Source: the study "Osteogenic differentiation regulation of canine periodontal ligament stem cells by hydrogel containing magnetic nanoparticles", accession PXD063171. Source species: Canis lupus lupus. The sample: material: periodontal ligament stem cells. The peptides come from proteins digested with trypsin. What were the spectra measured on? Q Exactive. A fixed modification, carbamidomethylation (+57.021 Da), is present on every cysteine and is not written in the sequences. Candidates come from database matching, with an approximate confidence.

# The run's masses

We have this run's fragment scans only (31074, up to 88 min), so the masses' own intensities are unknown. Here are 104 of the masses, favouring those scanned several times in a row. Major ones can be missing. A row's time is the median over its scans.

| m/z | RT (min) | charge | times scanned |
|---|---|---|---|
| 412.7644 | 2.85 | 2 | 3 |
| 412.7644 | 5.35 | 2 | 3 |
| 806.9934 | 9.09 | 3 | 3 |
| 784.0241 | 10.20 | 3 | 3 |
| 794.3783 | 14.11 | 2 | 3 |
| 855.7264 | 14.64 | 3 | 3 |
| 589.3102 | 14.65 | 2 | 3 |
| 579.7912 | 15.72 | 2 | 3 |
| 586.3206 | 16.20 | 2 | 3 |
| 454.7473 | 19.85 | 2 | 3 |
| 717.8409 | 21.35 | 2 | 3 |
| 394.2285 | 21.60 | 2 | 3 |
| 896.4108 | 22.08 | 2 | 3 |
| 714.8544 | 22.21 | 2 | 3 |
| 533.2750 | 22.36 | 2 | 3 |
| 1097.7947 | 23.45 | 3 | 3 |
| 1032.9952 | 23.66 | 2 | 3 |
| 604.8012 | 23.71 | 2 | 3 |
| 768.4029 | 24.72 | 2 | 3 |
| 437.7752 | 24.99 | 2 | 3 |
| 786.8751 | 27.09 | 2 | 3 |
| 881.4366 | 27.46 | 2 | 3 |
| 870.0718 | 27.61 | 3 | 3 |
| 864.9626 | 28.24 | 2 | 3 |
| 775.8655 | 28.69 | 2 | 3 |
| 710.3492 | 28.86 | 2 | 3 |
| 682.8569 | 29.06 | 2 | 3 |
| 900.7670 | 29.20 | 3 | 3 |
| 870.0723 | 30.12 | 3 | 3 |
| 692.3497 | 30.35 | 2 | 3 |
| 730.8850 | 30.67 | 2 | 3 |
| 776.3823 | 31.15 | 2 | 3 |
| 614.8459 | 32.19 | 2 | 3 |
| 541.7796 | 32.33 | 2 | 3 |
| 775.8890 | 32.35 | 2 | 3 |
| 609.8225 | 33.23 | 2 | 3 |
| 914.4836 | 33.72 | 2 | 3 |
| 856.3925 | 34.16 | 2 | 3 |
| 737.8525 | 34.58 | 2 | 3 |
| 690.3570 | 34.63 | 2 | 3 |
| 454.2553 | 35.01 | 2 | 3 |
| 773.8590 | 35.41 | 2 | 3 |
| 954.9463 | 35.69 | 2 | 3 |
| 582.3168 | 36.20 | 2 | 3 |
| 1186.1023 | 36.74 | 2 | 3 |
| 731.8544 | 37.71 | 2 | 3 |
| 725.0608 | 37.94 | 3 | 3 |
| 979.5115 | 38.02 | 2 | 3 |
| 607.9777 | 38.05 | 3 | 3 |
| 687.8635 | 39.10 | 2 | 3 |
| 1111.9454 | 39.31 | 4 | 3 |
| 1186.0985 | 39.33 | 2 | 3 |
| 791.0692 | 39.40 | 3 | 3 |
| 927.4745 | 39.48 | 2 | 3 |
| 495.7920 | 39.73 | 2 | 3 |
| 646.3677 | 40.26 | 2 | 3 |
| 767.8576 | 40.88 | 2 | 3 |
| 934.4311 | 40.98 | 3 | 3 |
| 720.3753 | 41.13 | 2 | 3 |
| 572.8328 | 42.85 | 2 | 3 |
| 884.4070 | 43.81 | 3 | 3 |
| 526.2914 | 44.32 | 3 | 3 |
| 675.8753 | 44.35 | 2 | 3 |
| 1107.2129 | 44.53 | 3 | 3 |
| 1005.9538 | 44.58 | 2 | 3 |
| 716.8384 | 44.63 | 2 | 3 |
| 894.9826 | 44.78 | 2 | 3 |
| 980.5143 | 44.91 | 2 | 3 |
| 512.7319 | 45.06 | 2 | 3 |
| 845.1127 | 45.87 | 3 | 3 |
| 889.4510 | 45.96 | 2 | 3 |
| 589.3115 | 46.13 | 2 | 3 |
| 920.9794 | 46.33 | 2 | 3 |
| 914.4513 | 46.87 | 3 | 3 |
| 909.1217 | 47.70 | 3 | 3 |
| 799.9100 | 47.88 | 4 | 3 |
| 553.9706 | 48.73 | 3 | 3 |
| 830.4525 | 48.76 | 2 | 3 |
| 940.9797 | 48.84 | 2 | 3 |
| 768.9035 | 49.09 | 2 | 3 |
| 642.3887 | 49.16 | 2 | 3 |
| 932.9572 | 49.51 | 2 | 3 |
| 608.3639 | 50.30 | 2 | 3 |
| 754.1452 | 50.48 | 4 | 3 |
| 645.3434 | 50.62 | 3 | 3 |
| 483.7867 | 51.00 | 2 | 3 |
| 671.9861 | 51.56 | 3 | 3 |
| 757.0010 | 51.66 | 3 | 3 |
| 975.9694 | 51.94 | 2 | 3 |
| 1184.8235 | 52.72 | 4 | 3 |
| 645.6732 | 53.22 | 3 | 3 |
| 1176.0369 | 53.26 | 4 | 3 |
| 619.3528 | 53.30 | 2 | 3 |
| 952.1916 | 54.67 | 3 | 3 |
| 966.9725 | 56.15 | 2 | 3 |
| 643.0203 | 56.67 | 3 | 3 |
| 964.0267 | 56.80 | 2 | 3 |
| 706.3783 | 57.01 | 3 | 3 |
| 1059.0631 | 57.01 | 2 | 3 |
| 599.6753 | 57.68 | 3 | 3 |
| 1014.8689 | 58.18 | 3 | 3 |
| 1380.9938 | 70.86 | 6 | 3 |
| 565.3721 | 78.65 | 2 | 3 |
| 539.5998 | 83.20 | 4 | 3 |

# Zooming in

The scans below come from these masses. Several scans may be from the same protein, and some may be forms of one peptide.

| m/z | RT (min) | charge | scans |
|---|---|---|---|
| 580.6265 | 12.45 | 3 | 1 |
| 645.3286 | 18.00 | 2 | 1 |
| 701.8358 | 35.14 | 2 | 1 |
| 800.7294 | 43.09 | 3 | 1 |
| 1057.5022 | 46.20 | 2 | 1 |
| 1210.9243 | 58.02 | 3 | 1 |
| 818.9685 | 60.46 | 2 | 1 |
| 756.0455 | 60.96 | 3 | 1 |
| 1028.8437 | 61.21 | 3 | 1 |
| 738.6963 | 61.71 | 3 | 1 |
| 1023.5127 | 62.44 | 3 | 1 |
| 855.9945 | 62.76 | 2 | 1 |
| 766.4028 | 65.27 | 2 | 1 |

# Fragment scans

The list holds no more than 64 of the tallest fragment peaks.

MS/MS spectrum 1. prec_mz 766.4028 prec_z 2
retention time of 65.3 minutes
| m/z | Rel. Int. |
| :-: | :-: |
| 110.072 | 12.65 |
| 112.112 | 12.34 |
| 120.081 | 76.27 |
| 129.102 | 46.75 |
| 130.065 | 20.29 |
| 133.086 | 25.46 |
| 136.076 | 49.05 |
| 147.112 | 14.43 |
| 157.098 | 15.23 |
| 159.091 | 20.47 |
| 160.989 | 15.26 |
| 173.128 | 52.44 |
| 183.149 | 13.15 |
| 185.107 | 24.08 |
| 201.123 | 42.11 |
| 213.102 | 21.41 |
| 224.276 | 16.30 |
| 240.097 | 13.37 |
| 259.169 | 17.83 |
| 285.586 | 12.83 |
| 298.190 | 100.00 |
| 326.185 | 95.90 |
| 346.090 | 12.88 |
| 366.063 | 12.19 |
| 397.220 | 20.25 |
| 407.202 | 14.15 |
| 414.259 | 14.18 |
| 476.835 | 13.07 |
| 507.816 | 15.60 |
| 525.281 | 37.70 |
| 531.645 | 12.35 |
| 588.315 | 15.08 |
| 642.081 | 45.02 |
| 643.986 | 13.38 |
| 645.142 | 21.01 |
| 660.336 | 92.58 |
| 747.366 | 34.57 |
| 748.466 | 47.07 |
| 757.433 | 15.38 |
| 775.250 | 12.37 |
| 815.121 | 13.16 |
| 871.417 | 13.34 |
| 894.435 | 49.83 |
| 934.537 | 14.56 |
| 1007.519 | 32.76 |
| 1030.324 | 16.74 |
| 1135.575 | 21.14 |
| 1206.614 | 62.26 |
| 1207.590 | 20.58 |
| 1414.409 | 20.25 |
Possible sequences:
1. (+26.02)-LWAQLFSPGVEMK [85%]
2. none of these [15%]
Annotation:
112.11	a1
120.08	immonium F
129.10	y1-H2O
147.11	y1
157.10	int GV
159.09	immonium W
298.19	a2
326.19	b2
397.22	b3
525.28	b4
660.34	y6
747.37	y7
894.44	y8
1007.52	y9
1135.58	y10
1206.61	y11

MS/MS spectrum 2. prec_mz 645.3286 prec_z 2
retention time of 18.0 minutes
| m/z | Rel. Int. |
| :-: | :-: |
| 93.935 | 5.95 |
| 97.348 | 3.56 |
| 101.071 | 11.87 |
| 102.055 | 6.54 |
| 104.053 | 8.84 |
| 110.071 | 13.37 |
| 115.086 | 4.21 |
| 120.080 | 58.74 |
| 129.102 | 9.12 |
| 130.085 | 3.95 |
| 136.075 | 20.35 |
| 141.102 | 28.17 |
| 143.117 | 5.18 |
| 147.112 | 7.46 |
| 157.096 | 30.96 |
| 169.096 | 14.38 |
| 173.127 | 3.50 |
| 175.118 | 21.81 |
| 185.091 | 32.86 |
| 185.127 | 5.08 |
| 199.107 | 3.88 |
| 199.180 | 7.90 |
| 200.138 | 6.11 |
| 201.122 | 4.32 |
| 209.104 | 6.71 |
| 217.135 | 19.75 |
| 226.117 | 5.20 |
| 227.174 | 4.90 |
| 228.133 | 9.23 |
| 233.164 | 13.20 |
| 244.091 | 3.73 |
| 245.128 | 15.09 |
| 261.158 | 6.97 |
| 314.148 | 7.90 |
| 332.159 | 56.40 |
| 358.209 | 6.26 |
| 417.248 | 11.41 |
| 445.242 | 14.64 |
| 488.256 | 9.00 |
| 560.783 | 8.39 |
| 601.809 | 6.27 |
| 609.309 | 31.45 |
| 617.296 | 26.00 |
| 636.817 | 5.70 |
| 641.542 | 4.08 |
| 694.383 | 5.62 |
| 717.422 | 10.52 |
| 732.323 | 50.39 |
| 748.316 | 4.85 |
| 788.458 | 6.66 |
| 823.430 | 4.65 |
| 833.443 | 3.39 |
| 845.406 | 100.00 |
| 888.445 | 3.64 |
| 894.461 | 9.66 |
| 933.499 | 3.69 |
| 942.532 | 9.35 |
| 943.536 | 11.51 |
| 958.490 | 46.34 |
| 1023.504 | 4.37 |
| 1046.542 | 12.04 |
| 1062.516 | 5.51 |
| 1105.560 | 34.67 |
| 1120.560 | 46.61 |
Possible sequences:
1. SPFILDENQAR [99%]
Annotation:
101.07	immonium Q
102.06	immonium E
120.08	immonium F
157.10	a2
175.12	y1
185.09	b2
199.18	int IL-CO
217.14	int PF-CO
227.17	int IL
233.16	int FI-CO
244.09	int EN
245.13	int PF
261.16	int FI
314.15	b3-H2O
332.16	b3
358.21	int PFI
417.25	a4
445.24	b4
488.26	y4
601.81	y10 2+
617.30	y5
636.82	p-NH3 2+
732.32	y6
845.41	y7
958.49	y8
1105.56	y9

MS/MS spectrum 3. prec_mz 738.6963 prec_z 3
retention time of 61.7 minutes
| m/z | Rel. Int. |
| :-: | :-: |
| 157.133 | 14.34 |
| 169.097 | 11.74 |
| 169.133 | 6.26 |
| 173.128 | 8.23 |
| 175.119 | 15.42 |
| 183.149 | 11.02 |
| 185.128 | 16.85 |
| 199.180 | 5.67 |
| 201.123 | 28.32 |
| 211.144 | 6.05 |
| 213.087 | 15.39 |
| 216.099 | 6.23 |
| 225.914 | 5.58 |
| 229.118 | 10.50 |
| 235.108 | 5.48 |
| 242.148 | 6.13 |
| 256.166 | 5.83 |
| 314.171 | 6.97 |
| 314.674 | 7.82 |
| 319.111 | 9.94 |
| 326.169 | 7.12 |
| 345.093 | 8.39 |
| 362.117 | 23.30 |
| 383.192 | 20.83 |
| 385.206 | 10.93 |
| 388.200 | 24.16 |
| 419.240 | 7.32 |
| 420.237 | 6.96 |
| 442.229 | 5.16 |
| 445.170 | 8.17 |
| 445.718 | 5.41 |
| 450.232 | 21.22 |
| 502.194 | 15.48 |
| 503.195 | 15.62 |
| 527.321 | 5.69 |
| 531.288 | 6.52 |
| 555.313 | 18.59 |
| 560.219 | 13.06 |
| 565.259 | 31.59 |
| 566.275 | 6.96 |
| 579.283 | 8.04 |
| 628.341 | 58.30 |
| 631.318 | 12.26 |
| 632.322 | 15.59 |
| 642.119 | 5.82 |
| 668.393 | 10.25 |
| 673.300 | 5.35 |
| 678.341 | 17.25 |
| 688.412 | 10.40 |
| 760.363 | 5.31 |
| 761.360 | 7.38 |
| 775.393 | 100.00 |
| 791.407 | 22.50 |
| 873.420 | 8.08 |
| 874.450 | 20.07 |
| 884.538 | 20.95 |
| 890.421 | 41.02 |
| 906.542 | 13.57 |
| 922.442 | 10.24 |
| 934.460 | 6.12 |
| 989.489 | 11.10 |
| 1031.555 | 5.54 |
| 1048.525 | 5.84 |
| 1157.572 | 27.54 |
Possible sequences:
1. DLYAN(+0.98)IVLSGGSTMYPGIADR [85%]
2. none of these [15%]
Annotation:
175.12	y1
201.12	a2
229.12	b2
314.67	y6 2+
531.29	y5
628.34	y6
791.41	y7
922.44	y8

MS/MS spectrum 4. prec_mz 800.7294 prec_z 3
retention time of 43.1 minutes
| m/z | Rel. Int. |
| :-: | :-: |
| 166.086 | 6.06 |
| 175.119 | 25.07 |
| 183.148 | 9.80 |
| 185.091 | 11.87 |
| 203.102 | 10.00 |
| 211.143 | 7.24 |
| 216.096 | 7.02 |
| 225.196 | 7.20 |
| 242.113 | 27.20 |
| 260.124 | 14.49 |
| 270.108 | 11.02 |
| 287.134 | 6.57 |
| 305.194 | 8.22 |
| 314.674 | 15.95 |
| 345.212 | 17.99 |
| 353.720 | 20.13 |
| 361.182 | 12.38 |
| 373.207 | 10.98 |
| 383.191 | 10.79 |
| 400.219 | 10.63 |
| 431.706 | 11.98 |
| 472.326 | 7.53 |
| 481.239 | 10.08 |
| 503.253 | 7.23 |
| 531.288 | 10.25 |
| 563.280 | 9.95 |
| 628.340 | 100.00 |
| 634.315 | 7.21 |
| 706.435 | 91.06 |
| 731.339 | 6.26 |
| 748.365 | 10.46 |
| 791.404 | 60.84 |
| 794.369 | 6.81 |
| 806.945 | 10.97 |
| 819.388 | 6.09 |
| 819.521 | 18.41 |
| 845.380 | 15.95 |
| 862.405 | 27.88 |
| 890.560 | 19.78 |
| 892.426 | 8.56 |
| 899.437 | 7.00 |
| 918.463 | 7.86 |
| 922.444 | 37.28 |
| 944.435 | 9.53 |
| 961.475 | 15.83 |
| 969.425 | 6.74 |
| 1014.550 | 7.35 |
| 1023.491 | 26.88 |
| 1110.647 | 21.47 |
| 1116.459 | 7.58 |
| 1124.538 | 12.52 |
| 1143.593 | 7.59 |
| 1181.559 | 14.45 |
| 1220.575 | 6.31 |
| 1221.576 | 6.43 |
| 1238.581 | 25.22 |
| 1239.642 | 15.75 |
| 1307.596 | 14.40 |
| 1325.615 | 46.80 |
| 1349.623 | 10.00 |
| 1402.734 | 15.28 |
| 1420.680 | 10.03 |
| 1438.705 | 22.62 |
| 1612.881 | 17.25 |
Possible sequences:
1. K(+43.01)DLYANIVLSGGSTM(+15.99)YPGIADR [35%]
2. none of these [65%]
Annotation:
175.12	y1
270.11	b2-NH3
287.13	b2
314.67	y6 2+
361.18	y3
383.19	b3-NH3
400.22	b3
531.29	y5
563.28	b4
628.34	y6
634.32	b5
731.34	b6-NH3
748.37	b6
791.40	y7
1143.59	b10-NH3

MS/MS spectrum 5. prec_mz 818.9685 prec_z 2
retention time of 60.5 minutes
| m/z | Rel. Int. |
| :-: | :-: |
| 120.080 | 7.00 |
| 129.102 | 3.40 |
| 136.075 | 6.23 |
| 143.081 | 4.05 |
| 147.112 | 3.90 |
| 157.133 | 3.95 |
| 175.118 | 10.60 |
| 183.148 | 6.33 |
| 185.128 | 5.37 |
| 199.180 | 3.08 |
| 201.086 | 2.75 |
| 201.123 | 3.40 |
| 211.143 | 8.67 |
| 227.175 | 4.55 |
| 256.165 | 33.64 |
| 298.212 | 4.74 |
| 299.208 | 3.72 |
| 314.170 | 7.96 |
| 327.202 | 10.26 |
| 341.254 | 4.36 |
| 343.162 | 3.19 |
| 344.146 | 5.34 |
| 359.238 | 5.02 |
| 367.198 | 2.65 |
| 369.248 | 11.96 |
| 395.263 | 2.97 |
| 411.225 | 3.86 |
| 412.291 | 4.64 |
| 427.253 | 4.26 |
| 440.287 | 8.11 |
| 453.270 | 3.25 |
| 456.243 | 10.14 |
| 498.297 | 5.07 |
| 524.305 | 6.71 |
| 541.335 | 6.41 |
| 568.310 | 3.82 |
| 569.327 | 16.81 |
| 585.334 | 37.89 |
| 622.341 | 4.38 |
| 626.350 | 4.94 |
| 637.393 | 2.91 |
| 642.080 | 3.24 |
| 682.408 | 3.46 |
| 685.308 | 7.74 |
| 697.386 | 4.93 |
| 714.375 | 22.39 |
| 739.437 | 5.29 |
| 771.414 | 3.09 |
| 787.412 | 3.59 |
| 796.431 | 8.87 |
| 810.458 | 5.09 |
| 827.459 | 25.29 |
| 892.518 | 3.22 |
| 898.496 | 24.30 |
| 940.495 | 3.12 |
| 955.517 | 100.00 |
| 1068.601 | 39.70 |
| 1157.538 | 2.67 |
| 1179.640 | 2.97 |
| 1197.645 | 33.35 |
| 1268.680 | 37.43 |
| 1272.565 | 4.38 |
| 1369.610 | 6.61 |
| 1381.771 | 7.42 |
Possible sequences:
1. AALLAELGALEPEALR [99%]
Annotation:
143.08	b2
157.13	int AL-CO
175.12	y1
185.13	int AL
199.18	int LL-CO
201.09	int AE
227.18	int LL
256.17	b3
298.21	int ALL
314.17	int LAE
341.25	a4
359.24	y3
369.25	b4
411.23	int ALEP
412.29	a5
427.25	int LLAE
440.29	b5
541.34	a6
568.31	y5-NH3
569.33	b6
585.33	y5
682.41	b7
714.38	y6
739.44	b8
827.46	y7
898.50	y8
955.52	y9
1068.60	y10
1179.64	y11-H2O
1197.65	y11
1268.68	y12
1381.77	y13

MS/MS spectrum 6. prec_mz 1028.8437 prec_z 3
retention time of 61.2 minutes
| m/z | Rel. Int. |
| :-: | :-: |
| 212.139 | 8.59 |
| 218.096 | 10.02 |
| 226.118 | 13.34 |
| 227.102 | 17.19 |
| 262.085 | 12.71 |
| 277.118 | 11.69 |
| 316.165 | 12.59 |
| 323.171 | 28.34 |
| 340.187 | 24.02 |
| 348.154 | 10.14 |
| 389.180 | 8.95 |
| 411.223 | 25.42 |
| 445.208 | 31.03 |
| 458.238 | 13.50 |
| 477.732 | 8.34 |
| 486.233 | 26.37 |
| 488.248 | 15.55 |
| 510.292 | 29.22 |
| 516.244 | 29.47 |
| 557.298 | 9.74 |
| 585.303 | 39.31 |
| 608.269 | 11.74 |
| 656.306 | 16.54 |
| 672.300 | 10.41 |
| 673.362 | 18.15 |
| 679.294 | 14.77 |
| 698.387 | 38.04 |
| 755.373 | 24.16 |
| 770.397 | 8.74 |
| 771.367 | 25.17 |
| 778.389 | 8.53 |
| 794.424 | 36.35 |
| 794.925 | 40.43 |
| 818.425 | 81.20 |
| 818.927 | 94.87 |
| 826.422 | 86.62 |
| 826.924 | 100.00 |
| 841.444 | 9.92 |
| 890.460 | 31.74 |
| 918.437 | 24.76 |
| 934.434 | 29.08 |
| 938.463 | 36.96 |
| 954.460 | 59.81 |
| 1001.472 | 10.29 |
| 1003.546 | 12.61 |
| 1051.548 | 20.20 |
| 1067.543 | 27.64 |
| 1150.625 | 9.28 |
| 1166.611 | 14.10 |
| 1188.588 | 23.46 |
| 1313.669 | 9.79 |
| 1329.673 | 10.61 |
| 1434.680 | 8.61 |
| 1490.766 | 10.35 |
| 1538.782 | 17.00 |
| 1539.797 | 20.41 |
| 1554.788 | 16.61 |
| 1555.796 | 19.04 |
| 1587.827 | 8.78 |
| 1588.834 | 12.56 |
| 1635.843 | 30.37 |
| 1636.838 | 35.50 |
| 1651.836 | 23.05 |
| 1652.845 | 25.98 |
Possible sequences:
1. NMPEIAVYPAFEAPPQYVLPTYEM(+15.99)AVK [85%]
2. none of these [15%]
Annotation:
218.10	a2
316.17	int PAF
323.17	int PPQ
340.19	int PEI
348.15	int AFE
389.18	int PQY
411.22	int PEIA
445.21	int PAFE
477.73	y8 2+
486.23	int PPQY
488.25	int PQYV
510.29	int PEIAV
516.24	int PAFEA
585.30	int PPQYV
656.31	b6
698.39	int PPQYVL
755.37	b7
794.42	y14-CH4SO 2+
794.93	y14-CH4SO 2+ isotope
826.42	y14 2+
826.92	y14 2+ isotope
890.46	y8-CH4SO
918.44	b8
954.46	y8
1003.55	y9-CH4SO
1067.54	y9
1166.61	y10
1329.67	y11
1554.79	y13
1555.80	y13 isotope
1651.84	y14
1652.85	y14 isotope

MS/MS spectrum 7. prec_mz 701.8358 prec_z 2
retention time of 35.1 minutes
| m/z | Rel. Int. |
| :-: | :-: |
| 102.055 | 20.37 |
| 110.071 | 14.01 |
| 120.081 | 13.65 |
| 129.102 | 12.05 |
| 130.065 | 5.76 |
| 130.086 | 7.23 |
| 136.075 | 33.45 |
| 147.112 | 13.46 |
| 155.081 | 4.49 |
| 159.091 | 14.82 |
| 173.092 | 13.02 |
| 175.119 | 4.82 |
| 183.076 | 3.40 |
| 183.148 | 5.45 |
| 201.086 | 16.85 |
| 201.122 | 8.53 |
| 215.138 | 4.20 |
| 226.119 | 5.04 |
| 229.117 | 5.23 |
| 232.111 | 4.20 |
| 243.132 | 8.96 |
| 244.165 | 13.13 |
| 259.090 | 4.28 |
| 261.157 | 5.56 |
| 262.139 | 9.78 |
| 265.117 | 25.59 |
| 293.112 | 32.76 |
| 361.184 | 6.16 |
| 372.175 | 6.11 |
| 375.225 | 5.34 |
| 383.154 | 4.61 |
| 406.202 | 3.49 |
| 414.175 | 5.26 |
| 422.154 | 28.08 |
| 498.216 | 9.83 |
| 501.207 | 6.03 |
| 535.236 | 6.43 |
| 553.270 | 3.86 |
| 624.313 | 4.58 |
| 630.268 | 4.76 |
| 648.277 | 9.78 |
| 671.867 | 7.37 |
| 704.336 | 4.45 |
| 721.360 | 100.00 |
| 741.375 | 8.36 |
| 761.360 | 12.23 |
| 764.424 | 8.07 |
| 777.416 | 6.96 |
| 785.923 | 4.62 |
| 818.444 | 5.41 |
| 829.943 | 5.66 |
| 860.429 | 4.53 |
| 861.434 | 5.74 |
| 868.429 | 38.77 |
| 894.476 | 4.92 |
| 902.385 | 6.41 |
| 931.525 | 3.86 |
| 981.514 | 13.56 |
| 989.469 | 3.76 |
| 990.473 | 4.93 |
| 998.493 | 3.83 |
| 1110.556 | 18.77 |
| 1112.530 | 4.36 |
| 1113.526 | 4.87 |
Possible sequences:
1. YEELFPAFSGSR [99%]
Annotation:
102.06	immonium E
120.08	immonium F
136.08	immonium Y
175.12	y1
215.14	int EL-CO
243.13	int EL
259.09	int EE
261.16	int LF
265.12	a2
293.11	b2
361.18	y7 2+
372.18	int EEL
406.20	y4
422.15	b3
535.24	b4
553.27	y5
624.31	y6
704.34	y7-NH3
721.36	y7
868.43	y8
981.51	y9
1110.56	y10

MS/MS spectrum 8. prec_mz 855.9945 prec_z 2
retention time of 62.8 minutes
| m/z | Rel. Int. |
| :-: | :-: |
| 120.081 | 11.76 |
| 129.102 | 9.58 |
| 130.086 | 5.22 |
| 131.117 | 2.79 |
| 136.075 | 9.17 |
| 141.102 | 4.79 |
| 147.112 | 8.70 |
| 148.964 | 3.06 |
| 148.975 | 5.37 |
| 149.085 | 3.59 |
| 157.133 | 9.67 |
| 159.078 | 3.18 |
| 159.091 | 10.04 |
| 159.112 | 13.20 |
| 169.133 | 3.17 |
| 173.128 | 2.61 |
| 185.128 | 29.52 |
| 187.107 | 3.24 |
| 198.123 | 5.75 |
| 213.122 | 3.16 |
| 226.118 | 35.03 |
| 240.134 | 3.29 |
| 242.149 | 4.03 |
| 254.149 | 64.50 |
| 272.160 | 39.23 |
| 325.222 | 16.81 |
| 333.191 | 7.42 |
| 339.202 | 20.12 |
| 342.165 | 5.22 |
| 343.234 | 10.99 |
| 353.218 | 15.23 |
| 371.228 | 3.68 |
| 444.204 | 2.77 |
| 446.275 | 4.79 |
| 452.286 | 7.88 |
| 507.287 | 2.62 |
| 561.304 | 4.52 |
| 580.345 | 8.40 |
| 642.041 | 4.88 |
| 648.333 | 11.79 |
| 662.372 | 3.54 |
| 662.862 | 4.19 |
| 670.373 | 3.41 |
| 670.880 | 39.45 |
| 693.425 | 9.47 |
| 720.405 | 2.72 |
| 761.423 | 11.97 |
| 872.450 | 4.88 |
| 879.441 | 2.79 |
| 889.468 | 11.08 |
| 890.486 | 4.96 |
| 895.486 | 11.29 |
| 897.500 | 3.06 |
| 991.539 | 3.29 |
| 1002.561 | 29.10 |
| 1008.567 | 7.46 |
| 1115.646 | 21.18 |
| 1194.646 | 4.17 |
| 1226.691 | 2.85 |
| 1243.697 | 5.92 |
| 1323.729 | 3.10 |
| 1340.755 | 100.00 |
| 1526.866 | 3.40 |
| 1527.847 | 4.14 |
Possible sequences:
1. LASVPQILQLSDLWK [99%]
Annotation:
129.10	y1-H2O
130.09	y1-NH3
147.11	y1
157.13	a2
159.08	int AS
159.09	immonium W
159.11	int SV-CO
185.13	b2
187.11	int SV
198.12	int PQ-CO
226.12	int PQ
242.15	int QI
254.15	b3-H2O
272.16	b3
333.19	y2
339.20	int PQI
343.23	a4
353.22	b4-H2O
371.23	b4
444.20	int QLSD
446.28	y3
452.29	int PQIL
561.30	y4
580.35	int PQILQ
648.33	y5
662.37	y11-NH3 2+
670.88	y11 2+
693.43	int PQILQL
720.41	y12 2+
761.42	y6
872.45	y7-NH3
889.47	y7
1002.56	y8
1115.65	y9
1243.70	y10
1323.73	y11-NH3
1340.76	y11
1526.87	y13

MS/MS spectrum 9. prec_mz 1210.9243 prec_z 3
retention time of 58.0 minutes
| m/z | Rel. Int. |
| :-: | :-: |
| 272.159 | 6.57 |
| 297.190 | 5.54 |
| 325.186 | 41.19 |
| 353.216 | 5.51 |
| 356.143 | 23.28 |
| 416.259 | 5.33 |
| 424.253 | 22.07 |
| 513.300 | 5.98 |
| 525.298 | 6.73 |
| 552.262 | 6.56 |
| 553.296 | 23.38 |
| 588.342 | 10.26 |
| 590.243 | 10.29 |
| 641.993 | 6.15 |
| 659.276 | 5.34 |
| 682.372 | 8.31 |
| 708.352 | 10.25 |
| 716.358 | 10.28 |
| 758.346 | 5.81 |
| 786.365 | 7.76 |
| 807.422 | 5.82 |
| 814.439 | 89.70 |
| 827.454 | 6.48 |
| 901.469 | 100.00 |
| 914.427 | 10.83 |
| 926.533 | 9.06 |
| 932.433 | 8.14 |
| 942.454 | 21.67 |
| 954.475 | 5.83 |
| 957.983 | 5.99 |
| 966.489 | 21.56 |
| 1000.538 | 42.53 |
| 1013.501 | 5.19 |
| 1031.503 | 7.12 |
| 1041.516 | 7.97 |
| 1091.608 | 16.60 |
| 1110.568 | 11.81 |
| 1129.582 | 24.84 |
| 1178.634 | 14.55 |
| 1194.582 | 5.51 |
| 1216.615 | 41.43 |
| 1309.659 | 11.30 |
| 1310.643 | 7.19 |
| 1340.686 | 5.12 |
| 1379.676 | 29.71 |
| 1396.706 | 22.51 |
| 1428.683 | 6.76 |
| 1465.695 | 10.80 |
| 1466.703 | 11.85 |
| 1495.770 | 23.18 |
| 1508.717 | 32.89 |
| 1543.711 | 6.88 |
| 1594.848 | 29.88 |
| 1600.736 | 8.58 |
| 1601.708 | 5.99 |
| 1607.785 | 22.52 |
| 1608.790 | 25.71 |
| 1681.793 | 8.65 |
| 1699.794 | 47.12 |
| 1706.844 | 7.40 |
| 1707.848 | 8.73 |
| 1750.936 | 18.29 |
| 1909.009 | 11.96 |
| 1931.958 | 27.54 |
Possible sequences:
1. AYPEEPVGVVCQVDGVPQVVEYSEVSPETAQLR [99%]
Annotation:
325.19	int VPQ
353.22	int PVGV
356.14	int PEE
416.26	y3
424.25	int VPQV
552.26	int PEEPV
553.30	int PQVVE
588.34	y5
590.24	b5
716.36	int PQVVEY
786.37	b7
814.44	y7
901.47	y8
942.45	b9
966.49	y17 2+
1000.54	y9
1041.52	b10
1129.58	y10
1216.62	y11
1379.68	y12
1428.68	b13
1508.72	y13
1543.71	b14
1600.74	b15
1607.79	y14
1608.79	y14 isotope
1681.79	b16-H2O
1699.79	b16
1706.84	y15
1707.85	y15 isotope
1931.96	y17

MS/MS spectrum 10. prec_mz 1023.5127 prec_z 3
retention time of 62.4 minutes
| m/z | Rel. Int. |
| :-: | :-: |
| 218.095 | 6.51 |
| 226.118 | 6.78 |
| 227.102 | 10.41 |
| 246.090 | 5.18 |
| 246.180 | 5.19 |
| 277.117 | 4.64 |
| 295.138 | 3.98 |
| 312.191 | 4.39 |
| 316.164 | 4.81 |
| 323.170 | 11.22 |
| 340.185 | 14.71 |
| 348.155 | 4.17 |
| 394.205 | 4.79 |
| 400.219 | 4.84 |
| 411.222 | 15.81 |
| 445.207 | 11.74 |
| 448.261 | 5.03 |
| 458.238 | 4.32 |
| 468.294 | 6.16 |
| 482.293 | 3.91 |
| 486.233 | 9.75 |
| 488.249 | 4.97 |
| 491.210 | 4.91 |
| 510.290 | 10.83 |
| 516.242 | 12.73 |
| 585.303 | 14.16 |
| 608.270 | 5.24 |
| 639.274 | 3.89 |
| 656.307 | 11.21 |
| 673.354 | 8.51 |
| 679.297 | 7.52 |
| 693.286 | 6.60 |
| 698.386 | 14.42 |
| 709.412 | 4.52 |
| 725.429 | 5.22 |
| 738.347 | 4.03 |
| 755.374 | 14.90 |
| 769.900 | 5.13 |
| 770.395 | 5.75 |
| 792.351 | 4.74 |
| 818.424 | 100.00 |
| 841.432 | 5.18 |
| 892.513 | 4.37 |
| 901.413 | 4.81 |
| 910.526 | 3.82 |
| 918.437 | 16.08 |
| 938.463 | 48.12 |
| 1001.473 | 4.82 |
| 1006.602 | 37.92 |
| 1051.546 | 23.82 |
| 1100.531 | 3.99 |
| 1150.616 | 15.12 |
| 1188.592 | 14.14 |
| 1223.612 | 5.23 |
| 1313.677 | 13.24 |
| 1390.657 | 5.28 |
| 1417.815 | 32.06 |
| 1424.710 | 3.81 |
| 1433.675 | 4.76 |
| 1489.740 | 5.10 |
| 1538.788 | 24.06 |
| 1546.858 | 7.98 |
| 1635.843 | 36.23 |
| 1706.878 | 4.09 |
Compared with scan 6, the neutral mass is about 15.99 Da lighter. The peaks in common include scan 6's b6, b7 and b8. Moved by the same mass: that scan's y8 to 938.46, y9 to 1051.55, y10 to 1150.62, y11 to 1313.68, y13 to 1538.79.
Possible sequences:
1. NMPEIAVYPAFEAPPQYVLPTYEMAVK [99%]
Annotation:
218.10	a2
226.12	int PQ
227.10	int PE
246.09	b2
246.18	y2
277.12	int FE
312.19	int LPT
316.16	int PAF
323.17	int PPQ
340.19	int PEI
348.16	int AFE
394.21	int APPQ
411.22	int PEIA
445.21	int PAFE
448.26	y4
486.23	int PPQY
488.25	int PQYV
491.21	int PTYE
510.29	int PEIAV
516.24	int PAFEA
585.30	int PPQYV
639.27	b6-NH3
656.31	b6
673.35	int PEIAVY
693.29	int PTYEMA
698.39	int PPQYVL
738.35	b7-NH3
755.37	b7
769.90	y13 2+
770.40	y13 2+ isotope
818.42	y14 2+
901.41	b8-NH3
918.44	b8
938.46	y8
1051.55	y9
1150.62	y10
1313.68	y11
1424.71	y12-NH3
1433.68	b13
1538.79	y13
1635.84	y14
1706.88	y15
Probably mixed in: VVGGSVPLEASVLVTIEPAGSVPALGVTPPVR, charge 3, m/z 1023.25; its peaks: b5 400.22, y4 468.29, y7 725.43, y10 1006.60, y15 1417.82, y16 1546.86

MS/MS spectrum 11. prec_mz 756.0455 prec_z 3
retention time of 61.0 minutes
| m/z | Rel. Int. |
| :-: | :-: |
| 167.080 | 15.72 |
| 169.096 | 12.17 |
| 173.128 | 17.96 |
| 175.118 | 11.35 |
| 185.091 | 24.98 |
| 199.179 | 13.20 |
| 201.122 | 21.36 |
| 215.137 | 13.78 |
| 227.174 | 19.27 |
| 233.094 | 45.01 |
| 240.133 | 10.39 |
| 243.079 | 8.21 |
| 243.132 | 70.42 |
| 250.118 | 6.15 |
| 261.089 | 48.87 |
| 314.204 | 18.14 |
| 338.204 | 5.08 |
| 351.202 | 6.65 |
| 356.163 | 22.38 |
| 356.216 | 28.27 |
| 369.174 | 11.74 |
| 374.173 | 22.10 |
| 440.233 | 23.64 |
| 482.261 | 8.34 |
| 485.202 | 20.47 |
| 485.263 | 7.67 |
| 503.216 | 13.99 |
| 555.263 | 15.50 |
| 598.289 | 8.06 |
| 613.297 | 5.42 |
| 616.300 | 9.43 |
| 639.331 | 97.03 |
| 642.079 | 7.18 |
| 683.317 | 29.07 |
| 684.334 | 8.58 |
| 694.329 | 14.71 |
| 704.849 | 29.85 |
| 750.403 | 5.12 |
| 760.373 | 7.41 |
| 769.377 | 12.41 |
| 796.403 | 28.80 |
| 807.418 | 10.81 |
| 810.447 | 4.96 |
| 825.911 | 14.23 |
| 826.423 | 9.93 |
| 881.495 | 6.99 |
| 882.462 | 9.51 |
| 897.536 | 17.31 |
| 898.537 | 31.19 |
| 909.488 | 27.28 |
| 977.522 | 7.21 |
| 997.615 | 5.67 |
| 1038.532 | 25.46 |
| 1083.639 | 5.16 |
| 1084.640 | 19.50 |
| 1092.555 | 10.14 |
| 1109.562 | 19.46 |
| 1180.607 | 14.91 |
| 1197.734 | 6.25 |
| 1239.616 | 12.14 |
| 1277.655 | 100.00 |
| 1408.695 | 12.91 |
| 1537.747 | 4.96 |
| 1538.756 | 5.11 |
Possible sequences:
1. EMLELLEMPAAELLQDHQR [99%]
Annotation:
169.10	int PA
175.12	y1
199.18	int LL-CO
215.14	int LE-CO
227.17	int LL
233.09	a2
240.13	int PAA
243.08	b2-H2O
243.13	int LE
261.09	b2
338.20	int LEL-H2O
356.16	b3-H2O
356.22	int LEL
369.17	int PAAE
374.17	b3
440.23	y3
482.26	int PAAEL
485.20	b4-H2O
485.26	int ELLE
503.22	b4
555.26	y4
598.29	b5-H2O
616.30	b5
639.33	y11 2+
683.32	y5
704.85	y12 2+
760.37	y13-H2O 2+
769.38	y13 2+
796.40	y6
825.91	y14 2+
882.46	y15 2+
909.49	y7
1038.53	y8
1092.56	y9-NH3
1109.56	y9
1180.61	y10
1277.66	y11
1408.70	y12
1537.75	y13
1538.76	y13 isotope

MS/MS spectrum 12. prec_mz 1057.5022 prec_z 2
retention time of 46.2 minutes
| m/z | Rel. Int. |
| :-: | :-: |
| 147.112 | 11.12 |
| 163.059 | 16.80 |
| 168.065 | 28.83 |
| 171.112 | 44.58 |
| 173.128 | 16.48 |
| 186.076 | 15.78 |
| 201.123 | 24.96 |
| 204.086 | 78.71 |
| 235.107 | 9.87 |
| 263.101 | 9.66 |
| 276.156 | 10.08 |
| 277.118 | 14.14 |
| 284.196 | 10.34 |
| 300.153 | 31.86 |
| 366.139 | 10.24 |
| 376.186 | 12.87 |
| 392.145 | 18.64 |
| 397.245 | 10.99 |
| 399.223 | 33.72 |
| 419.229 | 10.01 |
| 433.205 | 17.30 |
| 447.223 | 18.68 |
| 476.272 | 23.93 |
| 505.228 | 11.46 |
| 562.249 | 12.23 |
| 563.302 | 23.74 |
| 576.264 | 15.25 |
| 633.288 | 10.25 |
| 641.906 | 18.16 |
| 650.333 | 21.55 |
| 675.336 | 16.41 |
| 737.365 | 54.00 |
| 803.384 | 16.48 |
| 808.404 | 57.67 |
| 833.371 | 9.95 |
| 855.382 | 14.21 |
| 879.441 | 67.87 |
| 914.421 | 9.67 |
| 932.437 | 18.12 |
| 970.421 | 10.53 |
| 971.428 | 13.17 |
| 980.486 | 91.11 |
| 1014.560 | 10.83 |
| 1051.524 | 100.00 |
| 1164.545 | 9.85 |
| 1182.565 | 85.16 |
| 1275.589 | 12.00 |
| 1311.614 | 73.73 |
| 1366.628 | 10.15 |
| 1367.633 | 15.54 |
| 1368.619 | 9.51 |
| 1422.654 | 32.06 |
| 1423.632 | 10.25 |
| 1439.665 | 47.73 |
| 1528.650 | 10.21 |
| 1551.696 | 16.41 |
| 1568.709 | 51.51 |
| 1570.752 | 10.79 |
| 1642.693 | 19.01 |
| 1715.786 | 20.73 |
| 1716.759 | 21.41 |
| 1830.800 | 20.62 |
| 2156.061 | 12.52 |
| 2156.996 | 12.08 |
Possible sequences:
1. RLEFEQEMATAASSSSLEK [90%]
Annotation:
147.11	y1
173.13	int SL-CO
201.12	int SL
276.16	y2
277.12	int EF
476.27	y4
563.30	y5
650.33	y6
675.34	b5
737.37	y7
808.40	y8
879.44	y9
932.44	b7
980.49	y10
1051.52	y11
1164.55	y12-H2O
1182.57	y12
1311.61	y13
1422.65	y14-NH3
1439.67	y14
1551.70	b14
1568.71	y15
1715.79	y16

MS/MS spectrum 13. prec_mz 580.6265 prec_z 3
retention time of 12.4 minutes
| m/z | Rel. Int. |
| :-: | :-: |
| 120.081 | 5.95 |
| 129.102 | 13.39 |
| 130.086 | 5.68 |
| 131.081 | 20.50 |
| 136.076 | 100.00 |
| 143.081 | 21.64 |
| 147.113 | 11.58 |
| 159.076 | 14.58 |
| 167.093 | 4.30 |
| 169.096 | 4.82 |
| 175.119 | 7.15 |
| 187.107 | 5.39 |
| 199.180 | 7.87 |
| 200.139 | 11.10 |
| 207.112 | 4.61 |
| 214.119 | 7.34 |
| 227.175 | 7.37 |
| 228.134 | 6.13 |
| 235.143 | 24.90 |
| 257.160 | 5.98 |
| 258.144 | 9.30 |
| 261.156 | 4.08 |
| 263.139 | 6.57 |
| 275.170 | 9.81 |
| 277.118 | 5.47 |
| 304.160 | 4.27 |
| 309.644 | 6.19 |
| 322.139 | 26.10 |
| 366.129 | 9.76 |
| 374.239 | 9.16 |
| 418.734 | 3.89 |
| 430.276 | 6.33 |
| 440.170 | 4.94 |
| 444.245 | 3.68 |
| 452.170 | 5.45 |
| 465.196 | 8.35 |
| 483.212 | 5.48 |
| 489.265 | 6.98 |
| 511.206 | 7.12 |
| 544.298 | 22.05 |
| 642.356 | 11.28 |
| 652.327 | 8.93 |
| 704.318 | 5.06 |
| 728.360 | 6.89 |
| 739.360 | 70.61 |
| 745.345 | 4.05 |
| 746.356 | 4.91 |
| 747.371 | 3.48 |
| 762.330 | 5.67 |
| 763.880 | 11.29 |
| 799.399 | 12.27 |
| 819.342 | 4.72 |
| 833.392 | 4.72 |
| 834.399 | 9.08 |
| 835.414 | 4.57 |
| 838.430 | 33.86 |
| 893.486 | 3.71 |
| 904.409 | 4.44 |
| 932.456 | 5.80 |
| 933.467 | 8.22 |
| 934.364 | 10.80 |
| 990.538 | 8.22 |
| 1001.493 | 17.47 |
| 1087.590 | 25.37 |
Possible sequences:
1. AAAACAHPPGPPPDLAAR [99%]
Annotation:
143.08	b2
175.12	y1
214.12	b3
418.73	y8 2+
430.28	y4
440.17	int ACAH
544.30	y11 2+
642.36	y6
728.36	y14 2+
763.88	y15 2+
799.40	y16 2+
893.49	y9
904.41	b10
990.54	y10
1087.59	y11

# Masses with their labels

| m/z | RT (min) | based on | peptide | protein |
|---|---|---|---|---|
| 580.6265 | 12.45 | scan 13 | AAAACAHPPGPPPDLAAR | UDP-N-acetylglucosamine pyrophosphorylase 1 like 1 (A0A8C0MGG8) |
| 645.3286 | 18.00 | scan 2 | SPFILDENQAR | UDP-N-acetylglucosamine pyrophosphorylase 1 like 1 (A0A8C0MGG8) |
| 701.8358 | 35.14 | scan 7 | YEELFPAFSGSR | NAPA |
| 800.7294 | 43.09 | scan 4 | K(+43.01)DLYANIVLSGGSTM(+15.99)YPGIADR (only a guess) | a variant or close relative of ACTB, if the peptide is right |
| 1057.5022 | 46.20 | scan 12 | RLEFEQEMATAASSSSLEK | a variant or close relative of ACTB |
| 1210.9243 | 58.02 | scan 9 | AYPEEPVGVVCQVDGVPQVVEYSEVSPETAQLR | UDP-N-acetylglucosamine pyrophosphorylase 1 like 1 (A0A8C0MGG8) |
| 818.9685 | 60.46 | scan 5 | AALLAELGALEPEALR | UDP-N-acetylglucosamine pyrophosphorylase 1 like 1 (A0A8C0MGG8) |
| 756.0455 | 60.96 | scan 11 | EMLELLEMPAAELLQDHQR | KIAA2013 (A0A8C0NXH3) |
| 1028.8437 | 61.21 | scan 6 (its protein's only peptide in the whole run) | NMPEIAVYPAFEAPPQYVLPTYEM(+15.99)AVK | LAPTM4A (rests on one peptide) |
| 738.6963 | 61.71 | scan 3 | DLYAN(+0.98)IVLSGGSTMYPGIADR | a variant or close relative of ACTB |
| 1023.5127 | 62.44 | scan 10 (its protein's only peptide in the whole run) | NMPEIAVYPAFEAPPQYVLPTYEMAVK | LAPTM4A (rests on one peptide) |
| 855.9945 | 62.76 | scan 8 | LASVPQILQLSDLWK | KIAA2013 (A0A8C0NXH3) |
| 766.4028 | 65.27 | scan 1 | (+26.02)-LWAQLFSPGVEMK | KIAA2013 (A0A8C0NXH3) |

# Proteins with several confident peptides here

- Scans 1, 8 and 11: 3 peptides of KIAA2013 (KIAA2013, A0A8C0NXH3). These scans cover residues 318-349 and 417-431 of its 634 residues.
- Scans 2, 5, 9 and 13: 4 peptides of UDP-N-acetylglucosamine pyrophosphorylase 1 like 1 (A0A8C0MGG8). These scans cover residues 32-47, 53-70, 365-397 and 569-579 of its 583 residues.
- Scans 3 and 12: 2 peptides of Actin, cytoplasmic 1 (ACTB, O18840) or of its close relatives. Scan 4 may belong here too.